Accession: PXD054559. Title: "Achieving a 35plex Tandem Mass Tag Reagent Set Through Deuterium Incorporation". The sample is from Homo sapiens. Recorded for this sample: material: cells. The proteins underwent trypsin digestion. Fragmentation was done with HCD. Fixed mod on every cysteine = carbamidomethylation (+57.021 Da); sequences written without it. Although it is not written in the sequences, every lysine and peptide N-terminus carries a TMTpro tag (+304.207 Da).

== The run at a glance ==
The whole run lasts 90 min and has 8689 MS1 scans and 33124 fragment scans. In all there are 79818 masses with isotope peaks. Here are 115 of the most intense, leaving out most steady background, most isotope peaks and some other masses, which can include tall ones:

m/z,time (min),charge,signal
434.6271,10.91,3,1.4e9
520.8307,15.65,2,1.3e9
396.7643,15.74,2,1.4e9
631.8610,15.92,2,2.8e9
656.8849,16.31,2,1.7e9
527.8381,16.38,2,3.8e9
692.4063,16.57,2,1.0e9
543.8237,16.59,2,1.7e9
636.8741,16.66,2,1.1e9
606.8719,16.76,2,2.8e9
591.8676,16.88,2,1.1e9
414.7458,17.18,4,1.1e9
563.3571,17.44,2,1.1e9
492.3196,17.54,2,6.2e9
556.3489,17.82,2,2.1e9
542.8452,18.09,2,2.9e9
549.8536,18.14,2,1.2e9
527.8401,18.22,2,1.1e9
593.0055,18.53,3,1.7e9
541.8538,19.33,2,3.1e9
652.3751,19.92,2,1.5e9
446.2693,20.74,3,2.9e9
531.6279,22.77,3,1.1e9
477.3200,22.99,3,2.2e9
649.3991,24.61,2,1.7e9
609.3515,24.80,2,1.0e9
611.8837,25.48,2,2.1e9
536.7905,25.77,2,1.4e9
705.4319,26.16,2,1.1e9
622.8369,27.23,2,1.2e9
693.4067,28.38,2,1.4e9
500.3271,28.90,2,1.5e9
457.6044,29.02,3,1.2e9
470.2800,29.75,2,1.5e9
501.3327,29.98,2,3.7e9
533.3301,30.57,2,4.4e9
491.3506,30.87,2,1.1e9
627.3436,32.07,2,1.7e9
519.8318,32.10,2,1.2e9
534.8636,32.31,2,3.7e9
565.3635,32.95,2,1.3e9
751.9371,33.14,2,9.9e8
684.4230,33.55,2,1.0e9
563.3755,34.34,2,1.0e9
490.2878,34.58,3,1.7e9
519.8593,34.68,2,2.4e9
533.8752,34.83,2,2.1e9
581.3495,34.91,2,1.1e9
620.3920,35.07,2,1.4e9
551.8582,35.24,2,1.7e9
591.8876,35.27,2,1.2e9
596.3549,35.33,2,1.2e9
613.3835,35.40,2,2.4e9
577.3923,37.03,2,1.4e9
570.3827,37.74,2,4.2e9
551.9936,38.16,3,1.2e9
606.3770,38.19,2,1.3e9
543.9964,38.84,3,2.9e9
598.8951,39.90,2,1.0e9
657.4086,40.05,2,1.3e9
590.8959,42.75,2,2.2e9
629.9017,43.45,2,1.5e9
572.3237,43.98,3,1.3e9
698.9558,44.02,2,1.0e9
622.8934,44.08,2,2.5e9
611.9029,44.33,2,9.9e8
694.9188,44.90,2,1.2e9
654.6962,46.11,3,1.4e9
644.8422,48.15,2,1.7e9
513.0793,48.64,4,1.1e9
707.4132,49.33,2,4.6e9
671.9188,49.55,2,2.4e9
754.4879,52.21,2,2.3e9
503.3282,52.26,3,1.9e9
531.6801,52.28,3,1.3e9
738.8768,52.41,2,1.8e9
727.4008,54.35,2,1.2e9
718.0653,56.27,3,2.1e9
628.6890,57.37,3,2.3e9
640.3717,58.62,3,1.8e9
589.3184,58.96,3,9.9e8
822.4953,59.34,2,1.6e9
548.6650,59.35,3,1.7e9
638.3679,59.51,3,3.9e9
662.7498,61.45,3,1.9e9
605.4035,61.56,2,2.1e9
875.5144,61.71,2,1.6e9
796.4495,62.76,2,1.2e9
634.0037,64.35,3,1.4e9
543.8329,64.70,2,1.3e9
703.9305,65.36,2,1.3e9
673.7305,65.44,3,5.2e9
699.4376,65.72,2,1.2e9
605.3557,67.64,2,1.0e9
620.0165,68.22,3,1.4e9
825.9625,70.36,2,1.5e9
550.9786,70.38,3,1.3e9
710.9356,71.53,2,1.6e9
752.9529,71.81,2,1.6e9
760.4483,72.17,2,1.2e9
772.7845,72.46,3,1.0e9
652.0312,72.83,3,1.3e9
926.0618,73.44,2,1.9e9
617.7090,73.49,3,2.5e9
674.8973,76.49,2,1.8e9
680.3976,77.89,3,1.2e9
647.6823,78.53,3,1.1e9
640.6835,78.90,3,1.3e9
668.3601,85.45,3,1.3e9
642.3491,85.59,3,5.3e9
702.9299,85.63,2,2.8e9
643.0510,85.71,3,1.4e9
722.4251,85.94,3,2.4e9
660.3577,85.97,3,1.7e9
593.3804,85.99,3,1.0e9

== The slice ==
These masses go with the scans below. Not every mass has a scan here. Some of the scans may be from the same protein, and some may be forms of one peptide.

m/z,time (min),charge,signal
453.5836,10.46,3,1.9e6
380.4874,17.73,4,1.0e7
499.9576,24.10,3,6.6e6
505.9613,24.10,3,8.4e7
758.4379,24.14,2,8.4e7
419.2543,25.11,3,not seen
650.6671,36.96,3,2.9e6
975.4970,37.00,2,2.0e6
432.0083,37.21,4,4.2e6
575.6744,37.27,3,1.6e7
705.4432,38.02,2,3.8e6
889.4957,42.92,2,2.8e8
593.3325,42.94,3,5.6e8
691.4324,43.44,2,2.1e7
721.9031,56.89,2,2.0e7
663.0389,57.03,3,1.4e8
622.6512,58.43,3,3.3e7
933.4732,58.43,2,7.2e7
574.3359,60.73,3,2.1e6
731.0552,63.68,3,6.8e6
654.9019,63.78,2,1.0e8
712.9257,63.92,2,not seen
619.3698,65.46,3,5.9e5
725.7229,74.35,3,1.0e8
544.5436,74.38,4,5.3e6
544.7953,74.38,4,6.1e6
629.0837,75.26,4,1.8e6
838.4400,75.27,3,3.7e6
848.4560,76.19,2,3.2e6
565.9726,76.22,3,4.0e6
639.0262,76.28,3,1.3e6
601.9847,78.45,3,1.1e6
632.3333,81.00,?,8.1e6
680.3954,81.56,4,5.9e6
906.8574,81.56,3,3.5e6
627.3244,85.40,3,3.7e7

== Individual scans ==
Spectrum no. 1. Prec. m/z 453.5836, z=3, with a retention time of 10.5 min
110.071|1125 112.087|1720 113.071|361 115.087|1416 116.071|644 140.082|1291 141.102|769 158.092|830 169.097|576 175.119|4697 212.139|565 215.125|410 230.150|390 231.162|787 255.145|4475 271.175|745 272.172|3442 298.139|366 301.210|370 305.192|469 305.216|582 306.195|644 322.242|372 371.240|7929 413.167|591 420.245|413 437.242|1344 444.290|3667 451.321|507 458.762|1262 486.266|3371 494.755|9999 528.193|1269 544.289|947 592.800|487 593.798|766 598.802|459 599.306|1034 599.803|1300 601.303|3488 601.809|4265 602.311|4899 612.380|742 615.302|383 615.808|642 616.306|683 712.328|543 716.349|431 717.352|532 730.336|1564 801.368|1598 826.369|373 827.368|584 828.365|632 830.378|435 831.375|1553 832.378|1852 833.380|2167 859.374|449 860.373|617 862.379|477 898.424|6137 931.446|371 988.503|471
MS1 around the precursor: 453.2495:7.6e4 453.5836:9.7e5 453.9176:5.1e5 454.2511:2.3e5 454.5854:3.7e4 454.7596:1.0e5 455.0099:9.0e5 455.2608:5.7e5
Assignment: RPAEDDVPR
Confidence: firm, 99%
From: Transcription elongation factor A protein-like 4 (TCEAL4, Q96EI5)
Annotated peaks: imm. R-NH3 = 112.087, int(PA-CO) = 141.102, y1-NH3 = 158.092, int(PA) = 169.097, y1 = 175.119, b1++ = 231.162, y2-NH3 = 255.145, b2-NH3++ = 271.175, y2 = 272.172, int(PAE) = 298.139, cleaved tag = 305.216, y3 = 371.240, int(PAED) = 413.167, b5++ = 437.242, y4 = 486.266, b6++ = 494.755, int(PAEDD) = 528.193, b7++ = 544.289, b3-NH3 = 612.380, y6-H2O = 712.328, y6 = 730.336, y7 = 801.368, y8 = 898.424, b6 = 988.503

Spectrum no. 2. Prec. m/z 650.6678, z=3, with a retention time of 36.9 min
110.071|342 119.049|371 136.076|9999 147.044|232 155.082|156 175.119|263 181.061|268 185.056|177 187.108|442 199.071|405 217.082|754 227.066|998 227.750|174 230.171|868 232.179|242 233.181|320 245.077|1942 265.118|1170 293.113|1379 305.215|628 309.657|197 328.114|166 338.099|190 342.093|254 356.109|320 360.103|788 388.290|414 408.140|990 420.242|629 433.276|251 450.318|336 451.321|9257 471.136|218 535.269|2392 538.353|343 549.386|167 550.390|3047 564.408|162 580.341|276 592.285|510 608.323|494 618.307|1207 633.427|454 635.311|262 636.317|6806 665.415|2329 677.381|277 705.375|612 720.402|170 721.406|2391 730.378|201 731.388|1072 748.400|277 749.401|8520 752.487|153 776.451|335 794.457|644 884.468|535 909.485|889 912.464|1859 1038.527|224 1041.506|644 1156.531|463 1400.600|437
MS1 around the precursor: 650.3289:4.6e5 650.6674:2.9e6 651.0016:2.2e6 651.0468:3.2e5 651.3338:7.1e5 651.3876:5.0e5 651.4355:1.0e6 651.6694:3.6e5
Assignment: DDTIYEDEDVK
Confidence: firm, 99%
From: Cytochrome b-c1 complex subunit 7 (UQCRB, P14927)
Annotated peaks: imm. Y = 136.076, int(DT-H2O) = 199.071, int(DT) = 217.082, int(ED-H2O) = 227.066, int(ED) = 245.077, int(YE-CO) = 265.118, int(YE) = 293.113, cleaved tag = 305.215, int(DED-H2O) = 342.093, int(DED) = 360.103, int(YED) = 408.140, b1 = 420.242, y1 = 451.321, b2 = 535.269, y2 = 550.390, a3 = 608.323, b3-H2O = 618.307, b3 = 636.317, y3 = 665.415, a4 = 721.406, b4-H2O = 731.388, b4 = 749.401, y4-H2O = 776.451, y4 = 794.457, a5 = 884.468, y5 = 909.485, b5 = 912.464, y6 = 1038.527, b6 = 1041.506, b7 = 1156.531, b9 = 1400.600

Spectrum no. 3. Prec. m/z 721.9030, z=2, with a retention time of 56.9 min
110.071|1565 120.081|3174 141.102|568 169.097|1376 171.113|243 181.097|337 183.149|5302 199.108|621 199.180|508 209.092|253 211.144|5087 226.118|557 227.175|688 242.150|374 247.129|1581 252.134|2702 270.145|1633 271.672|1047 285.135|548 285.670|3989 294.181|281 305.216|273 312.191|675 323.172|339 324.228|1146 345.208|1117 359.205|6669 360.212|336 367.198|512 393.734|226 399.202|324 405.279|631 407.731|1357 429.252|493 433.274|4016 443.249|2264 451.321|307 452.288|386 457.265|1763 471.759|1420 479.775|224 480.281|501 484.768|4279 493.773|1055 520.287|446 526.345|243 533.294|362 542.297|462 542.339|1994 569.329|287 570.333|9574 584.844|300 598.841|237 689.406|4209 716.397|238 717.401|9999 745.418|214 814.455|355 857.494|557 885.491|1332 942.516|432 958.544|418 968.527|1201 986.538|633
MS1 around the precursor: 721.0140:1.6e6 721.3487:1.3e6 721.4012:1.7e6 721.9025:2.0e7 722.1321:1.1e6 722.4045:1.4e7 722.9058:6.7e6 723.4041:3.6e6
Assignment: QHFPATPLLD
Confidence: firm, 99%
From: ATP-citrate synthase (ACLY, P53396)
Annotated peaks: imm. H = 110.071, imm. F = 120.081, int(PA-CO) = 141.102, int(PA) = 169.097, int(TP-CO) = 171.113, int(TP-H2O) = 181.097, int(PL-CO) = 183.149, int(TP) = 199.108, int(LL-CO) = 199.180, int(PL) = 211.144, int(LL) = 227.175, y2 = 247.129, int(PAT-H2O) = 252.134, int(PAT) = 270.145, int(HF) = 285.135, int(TPL-H2O) = 294.181, cleaved tag = 305.216, int(TPL) = 312.191, int(PLL) = 324.228, y3 = 360.212, int(PATP) = 367.198, a1 = 405.279, b1 = 433.274, b5++ = 443.249, y4 = 457.265, int(PATPL) = 480.281, b6-H2O++ = 484.768, b6++ = 493.773, b7-H2O++ = 533.294, b7++ = 542.297, a2 = 542.339, b2 = 570.333, b8++ = 598.841, a3 = 689.406, b3 = 717.401, b4 = 814.455, a5 = 857.494, b5 = 885.491, a6 = 958.544, b6-H2O = 968.527, b6 = 986.538

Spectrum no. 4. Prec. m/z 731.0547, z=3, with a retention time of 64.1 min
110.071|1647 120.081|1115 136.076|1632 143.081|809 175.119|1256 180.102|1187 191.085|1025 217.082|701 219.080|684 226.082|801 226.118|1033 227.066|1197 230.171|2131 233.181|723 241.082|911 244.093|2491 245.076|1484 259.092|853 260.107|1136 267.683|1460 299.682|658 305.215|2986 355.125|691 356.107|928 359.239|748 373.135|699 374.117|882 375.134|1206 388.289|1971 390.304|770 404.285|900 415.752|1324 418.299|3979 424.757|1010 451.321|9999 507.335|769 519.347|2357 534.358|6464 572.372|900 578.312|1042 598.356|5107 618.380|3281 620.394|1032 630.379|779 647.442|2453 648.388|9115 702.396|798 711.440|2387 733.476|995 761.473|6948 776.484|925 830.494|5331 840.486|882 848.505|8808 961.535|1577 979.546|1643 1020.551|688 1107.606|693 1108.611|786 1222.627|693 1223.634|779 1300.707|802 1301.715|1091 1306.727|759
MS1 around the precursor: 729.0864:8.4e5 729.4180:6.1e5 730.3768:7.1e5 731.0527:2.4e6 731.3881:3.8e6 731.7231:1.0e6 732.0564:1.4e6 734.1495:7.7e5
Assignment: LTELSMQDEELM(+15.99)K
Confidence: firm, 99%
From: Mitochondrial import inner membrane translocase subunit Tim10 (TIMM10, P62072)
Annotated peaks: int(SM-CO) = 191.085, int(DE-CO) = 217.082, int(SM) = 219.080, int(DE-H2O) = 227.066, int(EE-H2O) = 241.082, int(QD) = 244.093, int(DE) = 245.076, int(EE) = 259.092, int(MQ) = 260.107, y2-CH4SO++ = 267.683, y2++ = 299.682, cleaved tag = 305.215, int(QDE-H2O) = 355.125, int(DEE-H2O) = 356.107, int(QDE) = 373.135, int(DEE) = 374.117, int(MQD) = 375.134, a1 = 390.304, b1 = 418.299, y1 = 451.321, b2 = 519.347, y2-CH4SO = 534.358, y2 = 598.356, a3 = 620.394, b3-H2O = 630.379, y3-CH4SO = 647.442, b3 = 648.388, y3 = 711.440, a4 = 733.476, b4 = 761.473, y4-CH4SO = 776.484, b5-H2O = 830.494, y4 = 840.486, b5 = 848.505, b6-H2O = 961.535, b6 = 979.546, y6-CH4SO = 1020.551, b7 = 1107.606, b7 iso1 = 1108.611, b8 = 1222.627, b8 iso1 = 1223.634

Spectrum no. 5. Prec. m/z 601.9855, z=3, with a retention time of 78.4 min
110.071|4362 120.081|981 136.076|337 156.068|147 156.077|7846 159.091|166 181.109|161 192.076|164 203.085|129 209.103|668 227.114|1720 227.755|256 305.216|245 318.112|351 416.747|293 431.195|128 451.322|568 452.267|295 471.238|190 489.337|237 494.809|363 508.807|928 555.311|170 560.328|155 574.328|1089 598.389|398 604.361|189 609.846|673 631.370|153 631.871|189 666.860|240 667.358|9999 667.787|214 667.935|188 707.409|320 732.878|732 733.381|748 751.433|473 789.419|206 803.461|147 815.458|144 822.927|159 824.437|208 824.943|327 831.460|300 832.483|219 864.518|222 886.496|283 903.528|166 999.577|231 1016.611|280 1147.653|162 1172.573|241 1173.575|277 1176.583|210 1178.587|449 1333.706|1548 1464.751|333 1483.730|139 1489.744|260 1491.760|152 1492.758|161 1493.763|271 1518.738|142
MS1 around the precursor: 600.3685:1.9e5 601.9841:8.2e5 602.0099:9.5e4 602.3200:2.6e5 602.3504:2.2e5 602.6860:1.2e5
Assignment: RLEEALMADMLAH
Confidence: firm, 99%
From: Methyl-CpG-binding domain protein 3 (MBD3, O95983)
Annotated peaks: imm. H = 110.071, y1 = 156.077, int(MA) = 203.085, y2-H2O = 209.103, y2 = 227.114, cleaved tag = 305.216, int(MAD) = 318.112, b4++ = 416.747, int(LMAD) = 431.195, b5++ = 452.267, y4 = 471.238, b6++ = 508.807, b7++ = 574.328, b8++ = 609.846, b9++ = 667.358, b10++ = 732.878, b10++ iso1 = 733.381, b11++ = 789.419, b4-NH3 = 815.458, b12++ = 824.943, b4 = 832.483, b5-NH3 = 886.496, b5 = 903.528, b6-NH3 = 999.577, b6 = 1016.611, b7 = 1147.653, b9 = 1333.706, b10 = 1464.751

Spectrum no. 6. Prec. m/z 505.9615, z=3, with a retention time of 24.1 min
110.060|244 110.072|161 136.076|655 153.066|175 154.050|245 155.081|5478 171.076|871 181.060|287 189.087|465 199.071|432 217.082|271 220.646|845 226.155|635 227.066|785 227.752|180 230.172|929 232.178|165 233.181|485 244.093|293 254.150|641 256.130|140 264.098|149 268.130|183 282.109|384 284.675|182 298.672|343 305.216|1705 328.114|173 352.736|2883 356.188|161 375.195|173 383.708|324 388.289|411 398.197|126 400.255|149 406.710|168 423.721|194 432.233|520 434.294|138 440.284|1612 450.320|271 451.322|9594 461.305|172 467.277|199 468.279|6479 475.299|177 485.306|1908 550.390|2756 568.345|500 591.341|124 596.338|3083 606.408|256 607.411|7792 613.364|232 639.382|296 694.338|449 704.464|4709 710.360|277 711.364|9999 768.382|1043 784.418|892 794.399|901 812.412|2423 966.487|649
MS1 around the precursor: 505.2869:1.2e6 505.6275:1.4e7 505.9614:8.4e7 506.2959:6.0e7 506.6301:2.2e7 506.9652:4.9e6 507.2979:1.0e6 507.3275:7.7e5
Assignment: YQDTPGVK
Confidence: firm, 99%
From: ATP-citrate synthase (ACLY, P53396)
Annotated peaks: imm. Y = 136.076, int(PG) = 155.081, int(DT-CO) = 189.087, int(DT-H2O) = 199.071, int(DT) = 217.082, int(QD) = 244.093, int(PGV) = 254.150, int(TPG) = 256.130, cleaved tag = 305.216, y4++ = 352.736, y1-NH3 = 434.294, a1 = 440.284, y1 = 451.322, b1 = 468.279, y2 = 550.390, a2 = 568.345, b2 = 596.338, y3 = 607.411, b3-NH3 = 694.338, y4 = 704.464, b3 = 711.364, a4 = 784.418, b4-H2O = 794.399, b4 = 812.412, b6 = 966.487

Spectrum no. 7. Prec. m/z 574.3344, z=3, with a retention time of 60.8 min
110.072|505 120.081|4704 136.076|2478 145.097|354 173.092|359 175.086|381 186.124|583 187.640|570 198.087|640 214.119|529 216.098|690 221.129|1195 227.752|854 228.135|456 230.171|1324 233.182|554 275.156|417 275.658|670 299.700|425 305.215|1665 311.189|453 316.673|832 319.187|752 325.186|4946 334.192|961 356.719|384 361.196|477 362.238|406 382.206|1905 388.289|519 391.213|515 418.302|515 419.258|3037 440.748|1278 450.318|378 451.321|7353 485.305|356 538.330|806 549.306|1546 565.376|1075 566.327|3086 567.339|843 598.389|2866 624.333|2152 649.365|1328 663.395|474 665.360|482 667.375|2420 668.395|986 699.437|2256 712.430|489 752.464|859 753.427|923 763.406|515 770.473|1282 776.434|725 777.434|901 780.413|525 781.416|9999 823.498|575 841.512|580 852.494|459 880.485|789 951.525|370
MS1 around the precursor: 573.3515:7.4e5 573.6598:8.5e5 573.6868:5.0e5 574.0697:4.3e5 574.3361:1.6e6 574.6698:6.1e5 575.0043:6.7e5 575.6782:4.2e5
Assignment: NFTNVAATFK
Confidence: firm, 99%
From: ATP-citrate synthase (ACLY, P53396)
Annotated peaks: imm. F = 120.081, int(AT-CO) = 145.097, int(AT) = 173.092, int(NV-CO) = 186.124, int(TN-H2O) = 198.087, int(NV) = 214.119, int(TN) = 216.098, y2++ = 299.700, cleaved tag = 305.215, b1 = 419.258, y1 = 451.321, a2 = 538.330, b2 = 566.327, y2 = 598.389, b3-H2O = 649.365, b3 = 667.375, y3 = 699.437, y4-H2O = 752.464, a4 = 753.427, b4-H2O = 763.406, y4 = 770.473, b4 = 781.416, y5-H2O = 823.498, y5 = 841.512, a5 = 852.494, b5 = 880.485, b6 = 951.525

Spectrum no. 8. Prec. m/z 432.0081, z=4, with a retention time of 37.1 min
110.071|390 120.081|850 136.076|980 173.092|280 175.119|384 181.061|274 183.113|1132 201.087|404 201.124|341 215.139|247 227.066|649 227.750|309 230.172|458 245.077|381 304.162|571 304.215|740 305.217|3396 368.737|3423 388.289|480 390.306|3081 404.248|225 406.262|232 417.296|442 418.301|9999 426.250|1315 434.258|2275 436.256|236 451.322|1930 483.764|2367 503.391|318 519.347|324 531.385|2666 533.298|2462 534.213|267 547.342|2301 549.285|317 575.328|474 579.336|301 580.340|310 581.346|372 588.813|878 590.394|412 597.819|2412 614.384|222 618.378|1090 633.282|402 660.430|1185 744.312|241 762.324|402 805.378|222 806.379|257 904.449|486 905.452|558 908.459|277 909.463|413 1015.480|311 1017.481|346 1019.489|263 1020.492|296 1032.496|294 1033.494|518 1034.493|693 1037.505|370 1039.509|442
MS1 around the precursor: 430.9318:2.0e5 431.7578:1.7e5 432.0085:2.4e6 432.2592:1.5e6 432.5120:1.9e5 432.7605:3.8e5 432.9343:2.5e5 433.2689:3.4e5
Assignment: LIEVDDERK
Confidence: firm, 99%
From: Small ribosomal subunit protein eS6 (RPS6, P62753)
Annotated peaks: int(DE-H2O) = 227.066, int(DE) = 245.077, y2++ = 304.215, cleaved tag = 305.217, y3++ = 368.737, a1 = 390.306, b1 = 418.301, y4++ = 426.250, y1 = 451.322, y5++ = 483.764, a2 = 503.391, b2 = 531.385, y6++ = 533.298, y7-H2O++ = 588.813, y2-NH3 = 590.394, y7++ = 597.819, b3 = 660.430

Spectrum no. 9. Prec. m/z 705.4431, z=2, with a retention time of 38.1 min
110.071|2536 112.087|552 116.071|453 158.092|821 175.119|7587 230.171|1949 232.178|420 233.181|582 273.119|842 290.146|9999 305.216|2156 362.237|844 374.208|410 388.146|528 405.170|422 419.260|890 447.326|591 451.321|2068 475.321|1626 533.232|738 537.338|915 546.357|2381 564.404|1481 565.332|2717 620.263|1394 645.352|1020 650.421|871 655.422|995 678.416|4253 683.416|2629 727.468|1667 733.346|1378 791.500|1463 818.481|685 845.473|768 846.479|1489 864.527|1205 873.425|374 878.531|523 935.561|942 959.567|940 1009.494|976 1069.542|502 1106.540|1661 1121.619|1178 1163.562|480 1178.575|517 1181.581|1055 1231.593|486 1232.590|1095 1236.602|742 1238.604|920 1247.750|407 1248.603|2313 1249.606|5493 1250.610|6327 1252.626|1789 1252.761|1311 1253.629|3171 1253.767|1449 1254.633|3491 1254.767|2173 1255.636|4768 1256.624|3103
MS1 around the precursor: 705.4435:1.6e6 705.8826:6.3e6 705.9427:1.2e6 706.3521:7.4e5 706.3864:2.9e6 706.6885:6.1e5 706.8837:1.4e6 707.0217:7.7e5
Assignment: GLAHYLK
Confidence: firm, 99%
From: Transcription elongation factor A protein-like 4 (TCEAL4, Q96EI5)
Annotated peaks: imm. H = 110.071, cleaved tag = 305.216, b1 = 362.237, a2 = 447.326, y1 = 451.321, b2 = 475.321, b3 = 546.357, y2 = 564.404, a4 = 655.422, b4 = 683.416, y3 = 727.468, a5 = 818.481, b5 = 846.479, y4 = 864.527, y5 = 935.561, b6 = 959.567

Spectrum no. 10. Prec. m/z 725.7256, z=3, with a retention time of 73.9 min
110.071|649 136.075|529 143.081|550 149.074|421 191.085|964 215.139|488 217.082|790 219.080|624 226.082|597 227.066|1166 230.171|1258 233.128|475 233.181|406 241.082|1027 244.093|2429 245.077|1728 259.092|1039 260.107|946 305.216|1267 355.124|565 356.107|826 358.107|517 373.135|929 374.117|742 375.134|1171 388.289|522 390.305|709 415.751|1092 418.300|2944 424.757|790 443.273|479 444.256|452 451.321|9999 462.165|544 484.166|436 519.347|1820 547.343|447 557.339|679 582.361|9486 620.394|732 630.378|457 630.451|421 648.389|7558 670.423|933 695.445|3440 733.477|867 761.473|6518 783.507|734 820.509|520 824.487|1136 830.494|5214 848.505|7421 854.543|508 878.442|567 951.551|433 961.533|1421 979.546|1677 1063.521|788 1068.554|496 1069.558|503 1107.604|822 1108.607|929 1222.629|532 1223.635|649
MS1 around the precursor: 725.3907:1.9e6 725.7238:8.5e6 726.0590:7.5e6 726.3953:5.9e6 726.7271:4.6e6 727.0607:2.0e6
Against scan 4, this peptide measures about 15.99 Da lighter. Recurring here: scan 4's b2, b3, b4, b5, b6, b7, b8 and y1. Moved by the same mass: that scan's y2 to 582.361, y3 to 695.445, y4 to 824.487.
Assignment: LTELSMQDEELMK
Confidence: firm, 99%
From: Mitochondrial import inner membrane translocase subunit Tim10 (TIMM10, P62072)
Annotated peaks: int(SM-CO) = 191.085, int(DE-CO) = 217.082, int(SM) = 219.080, int(DE-H2O) = 227.066, int(EE-H2O) = 241.082, int(QD) = 244.093, int(DE) = 245.077, int(EE) = 259.092, int(MQ) = 260.107, cleaved tag = 305.216, int(QDE-H2O) = 355.124, int(DEE-H2O) = 356.107, int(QDE) = 373.135, int(DEE) = 374.117, int(MQD) = 375.134, a1 = 390.305, b1 = 418.300, y1 = 451.321, int(SMQD) = 462.165, b2 = 519.347, y2 = 582.361, a3 = 620.394, b3-H2O = 630.378, b3 = 648.389, y3 = 695.445, a4 = 733.477, b4 = 761.473, a5 = 820.509, y4 = 824.487, b5-H2O = 830.494, b5 = 848.505, a6 = 951.551, b6-H2O = 961.533, b6 = 979.546, y6 = 1068.554, y6 iso1 = 1069.558, b7 = 1107.604, b7 iso1 = 1108.607, b8 = 1222.629, b8 iso1 = 1223.635

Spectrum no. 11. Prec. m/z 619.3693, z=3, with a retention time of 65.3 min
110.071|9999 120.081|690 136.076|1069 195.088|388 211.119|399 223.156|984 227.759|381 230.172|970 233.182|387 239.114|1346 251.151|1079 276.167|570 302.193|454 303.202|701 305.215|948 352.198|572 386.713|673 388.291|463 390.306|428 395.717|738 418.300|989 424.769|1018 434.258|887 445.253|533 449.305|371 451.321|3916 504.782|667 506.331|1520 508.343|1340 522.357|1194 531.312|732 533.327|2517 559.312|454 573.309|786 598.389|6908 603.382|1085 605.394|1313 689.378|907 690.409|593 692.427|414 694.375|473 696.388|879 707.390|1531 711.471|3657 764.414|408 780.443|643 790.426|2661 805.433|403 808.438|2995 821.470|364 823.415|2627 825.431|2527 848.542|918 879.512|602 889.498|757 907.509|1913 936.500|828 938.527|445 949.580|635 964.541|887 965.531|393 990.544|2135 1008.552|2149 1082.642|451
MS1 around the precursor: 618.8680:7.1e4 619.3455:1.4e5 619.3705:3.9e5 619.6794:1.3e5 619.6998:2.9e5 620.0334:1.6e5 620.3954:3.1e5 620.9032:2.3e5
Assignment: LDSSTVTHLFK
Confidence: good, 90%
From: Proteasome subunit alpha type-6 (PSMA6, P60900)
Annotated peaks: imm. H = 110.071, imm. F = 120.081, int(TH-CO) = 211.119, int(HL-CO) = 223.156, int(TH) = 239.114, int(HL) = 251.151, cleaved tag = 305.215, int(THL) = 352.198, a1 = 390.306, b1 = 418.300, y4++ = 424.769, y1 = 451.321, b2 = 533.327, b8++ = 573.309, y2 = 598.389, b4-H2O = 689.378, b10-H2O++ = 694.375, b4 = 707.390, y3 = 711.471, a5 = 780.443, b5-H2O = 790.426, b5 = 808.438, a6 = 879.512, b6-H2O = 889.498, b6 = 907.509, y5 = 949.580, b7-H2O = 990.544, b7 = 1008.552

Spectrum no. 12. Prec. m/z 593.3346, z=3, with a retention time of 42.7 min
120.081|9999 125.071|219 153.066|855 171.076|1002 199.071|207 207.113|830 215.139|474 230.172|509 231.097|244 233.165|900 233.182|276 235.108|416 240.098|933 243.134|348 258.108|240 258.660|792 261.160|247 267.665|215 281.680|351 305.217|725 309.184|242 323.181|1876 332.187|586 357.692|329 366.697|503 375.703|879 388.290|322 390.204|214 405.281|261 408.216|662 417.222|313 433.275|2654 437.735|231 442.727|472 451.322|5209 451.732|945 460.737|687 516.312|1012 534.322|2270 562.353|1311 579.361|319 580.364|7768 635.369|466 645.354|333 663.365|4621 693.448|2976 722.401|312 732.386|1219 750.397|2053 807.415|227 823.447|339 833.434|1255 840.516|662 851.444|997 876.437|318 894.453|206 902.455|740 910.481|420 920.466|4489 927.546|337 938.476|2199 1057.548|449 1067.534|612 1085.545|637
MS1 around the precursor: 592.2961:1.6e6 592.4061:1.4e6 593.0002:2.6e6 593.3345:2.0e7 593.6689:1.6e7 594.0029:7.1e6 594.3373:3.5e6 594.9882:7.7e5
Assignment: QTESTSFLEK
Confidence: firm, 99%
From: Proteasome subunit alpha type-6 (PSMA6, P60900)
Annotated peaks: imm. F = 120.081, int(SF-CO) = 207.113, int(LE-CO) = 215.139, int(TE) = 231.097, int(FL-CO) = 233.165, int(SF) = 235.108, int(LE) = 243.134, int(FL) = 261.160, y2-H2O++ = 281.680, cleaved tag = 305.217, int(FLE) = 390.204, a1 = 405.281, b1 = 433.275, y1 = 451.322, b2-H2O = 516.312, b2 = 534.322, y2-H2O = 562.353, y2 = 580.364, a3 = 635.369, b3-H2O = 645.354, b3 = 663.365, y3 = 693.448, a4 = 722.401, b4-H2O = 732.386, b4 = 750.397, a5 = 823.447, b5-H2O = 833.434, y4 = 840.516, b5 = 851.444, a6 = 910.481, b6-H2O = 920.466, y5 = 927.546, b6 = 938.476, a7 = 1057.548, b7-H2O = 1067.534, b7 = 1085.545

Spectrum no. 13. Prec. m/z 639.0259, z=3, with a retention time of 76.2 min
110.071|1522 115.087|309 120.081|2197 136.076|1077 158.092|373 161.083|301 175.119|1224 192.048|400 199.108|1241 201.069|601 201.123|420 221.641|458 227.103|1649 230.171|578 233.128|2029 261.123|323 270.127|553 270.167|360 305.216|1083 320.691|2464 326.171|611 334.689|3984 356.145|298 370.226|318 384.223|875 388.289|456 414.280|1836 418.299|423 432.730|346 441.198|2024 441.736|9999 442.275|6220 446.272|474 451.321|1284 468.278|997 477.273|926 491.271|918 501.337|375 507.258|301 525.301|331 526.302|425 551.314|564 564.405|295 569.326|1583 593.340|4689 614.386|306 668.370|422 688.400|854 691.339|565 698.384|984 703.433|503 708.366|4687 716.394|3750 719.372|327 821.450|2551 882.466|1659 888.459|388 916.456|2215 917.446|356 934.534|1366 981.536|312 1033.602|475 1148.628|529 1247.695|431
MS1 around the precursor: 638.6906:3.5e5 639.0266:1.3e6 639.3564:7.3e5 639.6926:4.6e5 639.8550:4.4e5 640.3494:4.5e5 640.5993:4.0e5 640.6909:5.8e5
Assignment: HPEVDVLIN(+0.98)FASLR
Confidence: firm, 99%
From: ATP-citrate synthase (ACLY, P53396)
Annotated peaks: imm. H = 110.071, imm. F = 120.081, y1-NH3 = 158.092, y1 = 175.119, int(PE-CO) = 199.108, int(SL) = 201.123, b1++ = 221.641, int(PE) = 227.103, b2++ = 270.167, cleaved tag = 305.216, int(PEV) = 326.171, b3++ = 334.689, b4++ = 384.223, a1 = 414.280, b5-H2O++ = 432.730, int(PEVD) = 441.198, b5++ = 441.736, b1 = 442.275, y4 = 446.272, b6++ = 491.271, y5 = 593.340, b3 = 668.370, y6-NH3 = 691.339, y6 = 708.366, y7 = 821.450, b5 = 882.466, y8 = 934.534, b6 = 981.536, y9 = 1033.602, y10 = 1148.628, y11 = 1247.695

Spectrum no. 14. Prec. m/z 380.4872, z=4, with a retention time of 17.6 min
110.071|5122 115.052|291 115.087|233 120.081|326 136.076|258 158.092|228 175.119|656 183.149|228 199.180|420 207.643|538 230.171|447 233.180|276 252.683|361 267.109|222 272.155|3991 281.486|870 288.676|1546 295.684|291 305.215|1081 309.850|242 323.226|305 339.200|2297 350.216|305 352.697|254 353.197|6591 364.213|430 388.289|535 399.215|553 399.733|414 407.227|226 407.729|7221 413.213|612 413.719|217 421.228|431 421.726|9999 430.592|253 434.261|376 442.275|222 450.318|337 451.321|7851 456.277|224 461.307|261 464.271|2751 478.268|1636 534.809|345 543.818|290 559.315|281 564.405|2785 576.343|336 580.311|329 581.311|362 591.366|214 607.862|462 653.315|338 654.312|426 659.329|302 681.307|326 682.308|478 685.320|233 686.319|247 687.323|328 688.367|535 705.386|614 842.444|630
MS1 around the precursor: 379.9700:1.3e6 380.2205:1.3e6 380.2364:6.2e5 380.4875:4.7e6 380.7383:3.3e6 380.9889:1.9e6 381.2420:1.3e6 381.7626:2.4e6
Assignment: RDEHLLK
Confidence: firm, 99%
From: Importin subunit alpha-3 (KPNA4, O00629) (or a close relative)
Annotated peaks: imm. H = 110.071, int(EH) = 267.109, b4+++ = 281.486, b2++ = 288.676, cleaved tag = 305.215, b3++ = 353.197, b4-NH3++ = 413.213, b4++ = 421.726, y1 = 451.321, b5++ = 478.268, b6++ = 534.809, b2-NH3 = 559.315, y2 = 564.405, b2 = 576.343, b3 = 705.386, b4 = 842.444

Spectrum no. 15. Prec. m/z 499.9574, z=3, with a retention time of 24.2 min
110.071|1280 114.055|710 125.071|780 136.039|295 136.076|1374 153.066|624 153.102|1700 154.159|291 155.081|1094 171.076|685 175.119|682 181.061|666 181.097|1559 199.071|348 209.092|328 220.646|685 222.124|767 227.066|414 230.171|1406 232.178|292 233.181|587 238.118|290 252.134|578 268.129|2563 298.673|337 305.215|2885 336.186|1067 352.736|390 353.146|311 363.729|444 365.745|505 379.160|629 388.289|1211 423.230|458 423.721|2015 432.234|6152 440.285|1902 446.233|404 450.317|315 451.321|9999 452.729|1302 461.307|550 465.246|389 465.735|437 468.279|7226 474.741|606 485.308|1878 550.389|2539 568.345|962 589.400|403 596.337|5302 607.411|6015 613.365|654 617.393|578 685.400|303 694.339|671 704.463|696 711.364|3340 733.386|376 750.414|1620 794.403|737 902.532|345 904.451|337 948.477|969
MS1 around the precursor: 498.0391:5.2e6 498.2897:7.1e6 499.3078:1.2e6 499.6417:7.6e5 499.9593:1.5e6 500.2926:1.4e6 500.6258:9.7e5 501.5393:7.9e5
Relative to scan 6, this peptide measures about 18.01 Da lighter. The peaks in common include that scan's b1, b2, b3, y1, y2, y3, y4 and y4++. Shifted by that mass: that scan's b4 to 794.403, b6 to 948.477.
Assignment: YQDT(-18.01)PGVK
Confidence: good, 90%
From: ATP-citrate synthase (ACLY, P53396)
Annotated peaks: imm. Y = 136.076, int(T(-18.01)P-CO) = 153.102, int(PG) = 155.081, int(DT(-18.01)-CO) = 171.076, int(DT(-18.01)-H2O) = 181.061, int(T(-18.01)P) = 181.097, int(DT(-18.01)) = 199.071, int(T(-18.01)PG) = 238.118, cleaved tag = 305.215, y4++ = 352.736, int(DT(-18.01)PG) = 353.146, a1 = 440.285, y1 = 451.321, b1 = 468.279, y2 = 550.389, a2 = 568.345, y3-H2O = 589.400, b2 = 596.337, y3 = 607.411, b3-NH3 = 694.339, y4 = 704.463, b3 = 711.364, b4 = 794.403, y6 = 902.532, b6 = 948.477

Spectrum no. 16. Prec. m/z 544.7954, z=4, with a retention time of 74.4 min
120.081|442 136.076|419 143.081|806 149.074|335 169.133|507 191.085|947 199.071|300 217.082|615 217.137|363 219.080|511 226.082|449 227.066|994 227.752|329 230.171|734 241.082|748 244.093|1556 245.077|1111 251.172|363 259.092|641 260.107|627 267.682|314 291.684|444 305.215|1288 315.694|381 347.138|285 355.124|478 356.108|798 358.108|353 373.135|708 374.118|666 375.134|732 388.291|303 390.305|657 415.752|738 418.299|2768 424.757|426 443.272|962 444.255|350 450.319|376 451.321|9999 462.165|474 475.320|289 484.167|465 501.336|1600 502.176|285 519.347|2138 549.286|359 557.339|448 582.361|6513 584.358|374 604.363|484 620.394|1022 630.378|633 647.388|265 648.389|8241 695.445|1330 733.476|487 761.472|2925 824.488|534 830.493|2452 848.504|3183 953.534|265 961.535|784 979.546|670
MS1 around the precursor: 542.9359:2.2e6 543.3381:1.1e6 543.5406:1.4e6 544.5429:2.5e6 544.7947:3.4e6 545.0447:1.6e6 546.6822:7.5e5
Assignment: LTELSMQDEELMK as its M+1 isotope
Confidence: firm, 99%
From: Mitochondrial import inner membrane translocase subunit Tim10 (TIMM10, P62072)
Annotated peaks: int(SM-CO) = 191.085, int(DE-CO) = 217.082, int(SM) = 219.080, int(DE-H2O) = 227.066, int(EE-H2O) = 241.082, int(QD) = 244.093, int(DE) = 245.077, int(EE) = 259.092, int(MQ) = 260.107, y2++ = 291.684, cleaved tag = 305.215, int(SMQ) = 347.138, int(QDE-H2O) = 355.124, int(DEE-H2O) = 356.108, int(QDE) = 373.135, int(DEE) = 374.118, int(MQD) = 375.134, a1 = 390.305, b1 = 418.299, y1 = 451.321, int(SMQD) = 462.165, b2-H2O = 501.336, int(QDEE) = 502.176, b2 = 519.347, y2 = 582.361, a3 = 620.394, b3-H2O = 630.378, b3 = 648.389, y3 = 695.445, a4 = 733.476, b4 = 761.472, y4 = 824.488, b5-H2O = 830.493, b5 = 848.504, y5 = 953.534, b6-H2O = 961.535, b6 = 979.546

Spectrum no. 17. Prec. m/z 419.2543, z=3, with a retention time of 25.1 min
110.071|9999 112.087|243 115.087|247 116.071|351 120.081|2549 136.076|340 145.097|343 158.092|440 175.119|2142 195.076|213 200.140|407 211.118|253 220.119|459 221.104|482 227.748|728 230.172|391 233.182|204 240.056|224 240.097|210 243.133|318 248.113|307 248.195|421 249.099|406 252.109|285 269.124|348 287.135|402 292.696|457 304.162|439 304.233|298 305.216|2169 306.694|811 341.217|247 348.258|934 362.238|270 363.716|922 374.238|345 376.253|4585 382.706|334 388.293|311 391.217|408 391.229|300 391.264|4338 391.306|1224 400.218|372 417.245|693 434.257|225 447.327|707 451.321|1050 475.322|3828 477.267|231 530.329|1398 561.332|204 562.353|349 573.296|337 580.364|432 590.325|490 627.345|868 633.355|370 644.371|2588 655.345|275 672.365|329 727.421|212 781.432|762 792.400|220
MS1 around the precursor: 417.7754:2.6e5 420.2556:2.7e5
Assignment: AVHNLLER
Confidence: firm, 99%
From: Mediator of RNA polymerase II transcription subunit 13 (MED13, Q9UHV7)
Annotated peaks: imm. H = 110.071, imm. R-NH3 = 112.087, y1-NH3 = 158.092, y1 = 175.119, int(LE) = 243.133, int(HN) = 252.109, y2-NH3 = 287.135, y2 = 304.162, cleaved tag = 305.216, b3++ = 306.694, int(NLL) = 341.217, a1 = 348.258, b4++ = 363.716, b1 = 376.253, y6-NH3++ = 382.706, y6++ = 391.217, y3-NH3 = 400.218, y3 = 417.245, a2 = 447.327, b2 = 475.322, y4 = 530.329, y5-NH3 = 627.345, y5 = 644.371, y6 = 781.432

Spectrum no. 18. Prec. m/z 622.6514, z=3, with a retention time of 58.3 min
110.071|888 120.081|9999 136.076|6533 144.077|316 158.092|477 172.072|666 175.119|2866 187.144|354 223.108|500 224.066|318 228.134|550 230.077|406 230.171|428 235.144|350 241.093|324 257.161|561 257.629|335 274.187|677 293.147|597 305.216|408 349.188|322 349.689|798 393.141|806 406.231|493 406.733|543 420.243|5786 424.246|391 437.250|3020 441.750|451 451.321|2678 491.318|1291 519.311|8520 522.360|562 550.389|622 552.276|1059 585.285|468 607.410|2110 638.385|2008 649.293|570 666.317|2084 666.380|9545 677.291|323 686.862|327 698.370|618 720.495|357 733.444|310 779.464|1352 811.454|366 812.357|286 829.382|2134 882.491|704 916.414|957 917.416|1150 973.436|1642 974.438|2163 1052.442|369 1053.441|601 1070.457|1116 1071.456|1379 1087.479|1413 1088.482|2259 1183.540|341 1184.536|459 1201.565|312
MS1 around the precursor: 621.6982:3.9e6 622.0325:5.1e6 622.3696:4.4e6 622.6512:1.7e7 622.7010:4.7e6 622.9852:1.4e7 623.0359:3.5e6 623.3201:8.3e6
Assignment: DVFLNGSYNDYVR
Confidence: firm, 99%
From: YTH domain-containing protein 1 (YTHDC1, Q96MU7)
Annotated peaks: imm. F = 120.081, imm. Y = 136.076, int(NG-CO) = 144.077, y1-NH3 = 158.092, int(NG) = 172.072, y1 = 175.119, int(LN) = 228.134, int(ND) = 230.077, y2-NH3 = 257.161, y2 = 274.187, cleaved tag = 305.216, int(YND) = 393.141, b1 = 420.243, y3 = 437.250, a2 = 491.318, b2 = 519.311, y4 = 552.276, a3 = 638.385, y5-NH3 = 649.293, y5 = 666.317, b3 = 666.380, b4 = 779.464, y6-NH3 = 812.357, y6 = 829.382, y7 = 916.414, y8 = 973.436, y9-NH3 = 1070.457, y9-NH3 iso1 = 1071.456, y9 = 1087.479, y10-NH3 = 1183.540, y10-NH3 iso1 = 1184.536

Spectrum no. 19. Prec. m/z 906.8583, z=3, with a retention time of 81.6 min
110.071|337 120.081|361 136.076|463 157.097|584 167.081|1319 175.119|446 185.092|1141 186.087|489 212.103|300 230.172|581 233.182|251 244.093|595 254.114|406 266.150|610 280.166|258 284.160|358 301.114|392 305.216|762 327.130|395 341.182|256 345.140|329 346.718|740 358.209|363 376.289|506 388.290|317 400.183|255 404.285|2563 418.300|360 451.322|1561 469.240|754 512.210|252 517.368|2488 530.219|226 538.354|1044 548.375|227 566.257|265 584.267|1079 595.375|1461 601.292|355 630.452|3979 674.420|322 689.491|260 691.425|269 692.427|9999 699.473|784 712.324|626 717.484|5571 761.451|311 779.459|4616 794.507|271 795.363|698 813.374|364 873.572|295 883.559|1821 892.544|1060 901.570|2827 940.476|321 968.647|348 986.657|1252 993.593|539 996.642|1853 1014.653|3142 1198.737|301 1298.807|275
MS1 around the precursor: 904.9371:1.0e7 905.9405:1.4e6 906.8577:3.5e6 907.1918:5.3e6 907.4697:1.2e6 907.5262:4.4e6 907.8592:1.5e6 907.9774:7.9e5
Assignment: VLLSPSIPSVGQDQTLSPGSK
Confidence: firm, 99%
From: Apoptosis-stimulating of p53 protein 2 (TP53BP2, Q13625)
Annotated peaks: int(VG) = 157.097, int(SP-H2O) = 167.081, int(SP) = 185.092, int(GQ) = 186.087, int(QD) = 244.093, int(PSV-H2O) = 266.150, int(PSV) = 284.160, int(GQD) = 301.114, cleaved tag = 305.216, int(DQT-H2O) = 327.130, int(PSVG) = 341.182, int(DQT) = 345.140, y4++ = 346.718, a1 = 376.289, int(VGQD) = 400.183, b1 = 404.285, y1 = 451.322, int(PSVGQ) = 469.240, b2 = 517.368, y2 = 538.354, int(PSVGQD) = 584.267, y3 = 595.375, b3 = 630.452, y4-H2O = 674.420, a4 = 689.491, y4 = 692.427, b4-H2O = 699.473, b4 = 717.484, y5-H2O = 761.451, y5 = 779.459, a6 = 873.572, b6-H2O = 883.559, y6 = 892.544, b6 = 901.570, a7 = 986.657, y7 = 993.593, b7-H2O = 996.642, b7 = 1014.653, b9 = 1198.737

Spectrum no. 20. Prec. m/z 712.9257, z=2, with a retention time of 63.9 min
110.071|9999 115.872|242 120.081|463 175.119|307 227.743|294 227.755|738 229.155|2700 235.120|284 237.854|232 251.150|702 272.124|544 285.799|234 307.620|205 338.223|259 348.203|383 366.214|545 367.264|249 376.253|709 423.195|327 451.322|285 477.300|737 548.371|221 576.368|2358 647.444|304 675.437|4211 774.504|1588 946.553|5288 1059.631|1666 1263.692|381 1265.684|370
Assignment: ATVVVGDLHPL
Confidence: firm, 99%
From: Ribosome biogenesis protein SLX9 homolog (SLX9, Q9NSI2)
Annotated peaks: imm. H = 110.071, y2 = 229.155, int(HP) = 235.120, int(LH) = 251.150, int(VGD) = 272.124, y3-H2O = 348.203, y3 = 366.214, b1 = 376.253, b2 = 477.300, a3 = 548.371, b3 = 576.368, a4 = 647.444, b4 = 675.437, b5 = 774.504, b7 = 946.553, b8 = 1059.631

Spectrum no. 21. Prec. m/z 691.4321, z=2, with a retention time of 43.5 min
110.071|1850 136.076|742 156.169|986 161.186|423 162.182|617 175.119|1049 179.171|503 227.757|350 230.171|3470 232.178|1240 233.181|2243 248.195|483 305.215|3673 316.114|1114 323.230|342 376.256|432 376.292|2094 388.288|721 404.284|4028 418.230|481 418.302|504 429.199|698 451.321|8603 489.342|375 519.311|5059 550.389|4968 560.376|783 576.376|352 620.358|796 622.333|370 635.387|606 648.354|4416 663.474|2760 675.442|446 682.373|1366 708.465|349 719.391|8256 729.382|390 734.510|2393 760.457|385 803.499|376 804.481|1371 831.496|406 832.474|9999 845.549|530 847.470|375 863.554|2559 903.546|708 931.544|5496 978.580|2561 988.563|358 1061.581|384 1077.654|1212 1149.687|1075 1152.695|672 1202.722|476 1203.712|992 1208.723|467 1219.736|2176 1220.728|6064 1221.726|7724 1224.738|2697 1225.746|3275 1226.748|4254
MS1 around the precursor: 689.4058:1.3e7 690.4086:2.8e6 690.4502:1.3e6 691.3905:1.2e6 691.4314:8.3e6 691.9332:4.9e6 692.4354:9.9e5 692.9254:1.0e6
Assignment: VDEALVK
Confidence: good, 90%
Alternative assignments: VDEAIVK - speculative, 10%
These differ only by I and L, which have the same mass.
From: Mediator of RNA polymerase II transcription subunit 13 (MED13, Q9UHV7) (or a close relative)
Annotated peaks for the leading candidate: cleaved tag = 305.215, int(DEA) = 316.114, a1 = 376.292, b1 = 404.284, int(DEAL) = 429.199, y1 = 451.321, b2 = 519.311, y2 = 550.389, a3 = 620.358, b3 = 648.354, y3 = 663.474, b4 = 719.391, y4 = 734.510, a5 = 804.481, b5 = 832.474, y5-H2O = 845.549, y5 = 863.554, a6 = 903.546, b6 = 931.544, y6 = 978.580

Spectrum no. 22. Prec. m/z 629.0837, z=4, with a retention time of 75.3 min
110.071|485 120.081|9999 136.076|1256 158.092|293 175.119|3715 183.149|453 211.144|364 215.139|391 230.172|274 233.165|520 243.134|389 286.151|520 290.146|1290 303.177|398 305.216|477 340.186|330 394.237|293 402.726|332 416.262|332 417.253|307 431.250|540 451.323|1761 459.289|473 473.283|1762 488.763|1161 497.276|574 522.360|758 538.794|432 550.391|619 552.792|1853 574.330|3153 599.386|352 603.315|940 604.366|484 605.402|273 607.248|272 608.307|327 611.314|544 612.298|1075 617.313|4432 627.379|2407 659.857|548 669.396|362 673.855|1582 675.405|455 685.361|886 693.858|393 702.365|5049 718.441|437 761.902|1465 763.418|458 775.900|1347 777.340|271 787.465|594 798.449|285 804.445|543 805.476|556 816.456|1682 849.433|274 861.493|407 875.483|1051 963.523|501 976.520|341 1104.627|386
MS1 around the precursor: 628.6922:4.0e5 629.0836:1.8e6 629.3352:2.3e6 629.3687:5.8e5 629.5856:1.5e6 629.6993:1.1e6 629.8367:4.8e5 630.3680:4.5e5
Assignment: PGPAPHDQELGFFLETGLQR
Confidence: firm, 99%
From: Tetratricopeptide repeat protein 7B (TTC7B, Q86TV6)
Annotated peaks: imm. H = 110.071, imm. F = 120.081, y1-NH3 = 158.092, y1 = 175.119, int(EL-CO) = 215.139, int(EL) = 243.134, y2-NH3 = 286.151, y2 = 303.177, cleaved tag = 305.216, y3 = 416.262, b6++ = 431.250, b2 = 459.289, y4 = 473.283, b7++ = 488.763, b8++ = 552.792, y5 = 574.330, a4 = 599.386, int(PHDQE) = 607.248, b9-H2O++ = 608.307, b9++ = 617.313, b4 = 627.379, b10++ = 673.855, y6-H2O = 685.361, b11-NH3++ = 693.858, b11++ = 702.365, b12++ = 775.900, y7-H2O = 798.449, y7 = 816.456, b13++ = 849.433, b6 = 861.493, y8 = 963.523, b7 = 976.520

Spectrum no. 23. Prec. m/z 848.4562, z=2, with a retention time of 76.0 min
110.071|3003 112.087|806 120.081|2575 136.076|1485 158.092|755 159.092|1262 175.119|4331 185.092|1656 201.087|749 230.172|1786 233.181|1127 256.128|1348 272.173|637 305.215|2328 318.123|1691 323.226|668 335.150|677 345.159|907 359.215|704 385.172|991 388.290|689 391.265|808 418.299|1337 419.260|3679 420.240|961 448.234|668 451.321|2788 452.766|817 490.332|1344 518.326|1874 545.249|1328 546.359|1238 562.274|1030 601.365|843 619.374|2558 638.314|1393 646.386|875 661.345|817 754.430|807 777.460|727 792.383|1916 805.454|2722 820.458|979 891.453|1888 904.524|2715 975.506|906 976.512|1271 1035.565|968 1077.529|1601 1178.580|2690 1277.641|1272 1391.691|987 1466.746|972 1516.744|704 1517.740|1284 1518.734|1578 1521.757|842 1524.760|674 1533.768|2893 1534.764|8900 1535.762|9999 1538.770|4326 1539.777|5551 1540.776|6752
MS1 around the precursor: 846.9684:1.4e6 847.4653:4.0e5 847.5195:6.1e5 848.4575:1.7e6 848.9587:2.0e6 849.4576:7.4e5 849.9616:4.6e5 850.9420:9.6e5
Assignment: NVTWVMVNLCR
Confidence: firm, 99%
From: Importin subunit alpha-3 (KPNA4, O00629)
Annotated peaks: imm. R-NH3 = 112.087, y1-NH3 = 158.092, imm. W = 159.092, y1 = 175.119, cleaved tag = 305.215, y2-NH3 = 318.123, y2 = 335.150, int(MVN) = 345.159, a1 = 391.265, b1 = 419.260, y3 = 448.234, a2 = 490.332, b2 = 518.326, y4-NH3 = 545.249, y4 = 562.274, b3-H2O = 601.365, b3 = 619.374, y5 = 661.345, a4 = 777.460, y6 = 792.383, b4 = 805.454, y7 = 891.453, b5 = 904.524, b6 = 1035.565, y8 = 1077.529, y9 = 1178.580, y10 = 1277.641

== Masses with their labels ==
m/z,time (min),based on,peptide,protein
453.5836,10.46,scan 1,RPAEDDVPR,TCEAL4
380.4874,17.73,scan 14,RDEHLLK,KPNA4 (or a close relative)
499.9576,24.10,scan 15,YQDT(-18.01)PGVK,ACLY
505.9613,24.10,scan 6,YQDTPGVK,ACLY
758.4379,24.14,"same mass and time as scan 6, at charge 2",YQDTPGVK,ACLY
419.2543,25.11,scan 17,AVHNLLER,MED13
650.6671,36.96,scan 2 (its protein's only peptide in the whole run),DDTIYEDEDVK,UQCRB (rests on one peptide)
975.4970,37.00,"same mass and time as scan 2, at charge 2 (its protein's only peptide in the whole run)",DDTIYEDEDVK,UQCRB (rests on one peptide)
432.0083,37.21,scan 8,LIEVDDERK,RPS6
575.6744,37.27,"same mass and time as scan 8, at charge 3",LIEVDDERK,RPS6
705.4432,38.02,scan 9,GLAHYLK,TCEAL4
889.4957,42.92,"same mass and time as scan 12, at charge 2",QTESTSFLEK,PSMA6
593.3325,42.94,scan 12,QTESTSFLEK,PSMA6
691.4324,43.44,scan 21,VDEALVK,MED13 (or a close relative)
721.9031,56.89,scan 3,QHFPATPLLD,ACLY
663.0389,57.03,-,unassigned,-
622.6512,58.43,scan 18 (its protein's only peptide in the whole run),DVFLNGSYNDYVR,YTHDC1 (rests on one peptide)
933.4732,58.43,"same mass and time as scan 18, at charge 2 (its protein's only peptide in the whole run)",DVFLNGSYNDYVR,YTHDC1 (rests on one peptide)
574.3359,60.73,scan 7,NFTNVAATFK,ACLY
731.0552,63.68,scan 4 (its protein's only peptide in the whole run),LTELSMQDEELM(+15.99)K,TIMM10 (rests on one peptide)
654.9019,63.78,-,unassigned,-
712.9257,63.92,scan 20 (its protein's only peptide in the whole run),ATVVVGDLHPL,SLX9 (rests on one peptide)
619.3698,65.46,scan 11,LDSSTVTHLFK,PSMA6
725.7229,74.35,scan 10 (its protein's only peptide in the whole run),LTELSMQDEELMK,TIMM10 (rests on one peptide)
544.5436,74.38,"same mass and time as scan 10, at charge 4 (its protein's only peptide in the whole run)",LTELSMQDEELMK,TIMM10 (rests on one peptide)
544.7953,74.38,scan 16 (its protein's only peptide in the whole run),LTELSMQDEELMK as its M+1 isotope,TIMM10 (rests on one peptide)
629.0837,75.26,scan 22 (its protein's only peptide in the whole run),PGPAPHDQELGFFLETGLQR,TTC7B (rests on one peptide)
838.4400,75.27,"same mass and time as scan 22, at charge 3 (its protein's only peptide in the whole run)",PGPAPHDQELGFFLETGLQR,TTC7B (rests on one peptide)
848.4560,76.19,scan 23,NVTWVMVNLCR,KPNA4
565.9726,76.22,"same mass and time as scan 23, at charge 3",NVTWVMVNLCR,KPNA4
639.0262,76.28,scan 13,HPEVDVLIN(+0.98)FASLR,ACLY
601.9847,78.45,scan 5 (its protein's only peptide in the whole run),RLEEALMADMLAH,MBD3 (rests on one peptide)
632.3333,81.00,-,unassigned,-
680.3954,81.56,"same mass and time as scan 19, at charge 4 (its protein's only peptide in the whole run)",VLLSPSIPSVGQDQTLSPGSK,TP53BP2 (rests on one peptide)
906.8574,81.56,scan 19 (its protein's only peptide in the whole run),VLLSPSIPSVGQDQTLSPGSK,TP53BP2 (rests on one peptide)
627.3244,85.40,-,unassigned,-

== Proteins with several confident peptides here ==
- Scans 1 and 9: 2 peptides of Transcription elongation factor A protein-like 4 (TCEAL4, Q96EI5). These scans cover residues 116-124 and 133-139 of its 215 residues.
- Scans 3, 6, 7, 13 and 15: 4 peptides of ATP-citrate synthase (ACLY, P53396). These scans cover residues 346-355, 563-576, 704-711 and 996-1005 of its 1101 residues.
- Scans 11 and 12: 2 peptides of Proteasome subunit alpha type-6 (PSMA6, P60900). These scans cover residues 61-71 and 172-181 of its 246 residues.
- Scans 14 and 23: 2 peptides of Importin subunit alpha-3 (KPNA4, O00629). These scans cover residues 41-47 and 219-229 of its 521 residues. 1 of the peptides could also come from a close relative.
- Scans 17 and 21: 2 peptides of Mediator of RNA polymerase II transcription subunit 13 (MED13, Q9UHV7). These scans cover residues 122-129 and 1251-1257 of its 2174 residues. 1 of the peptides could also come from a close relative.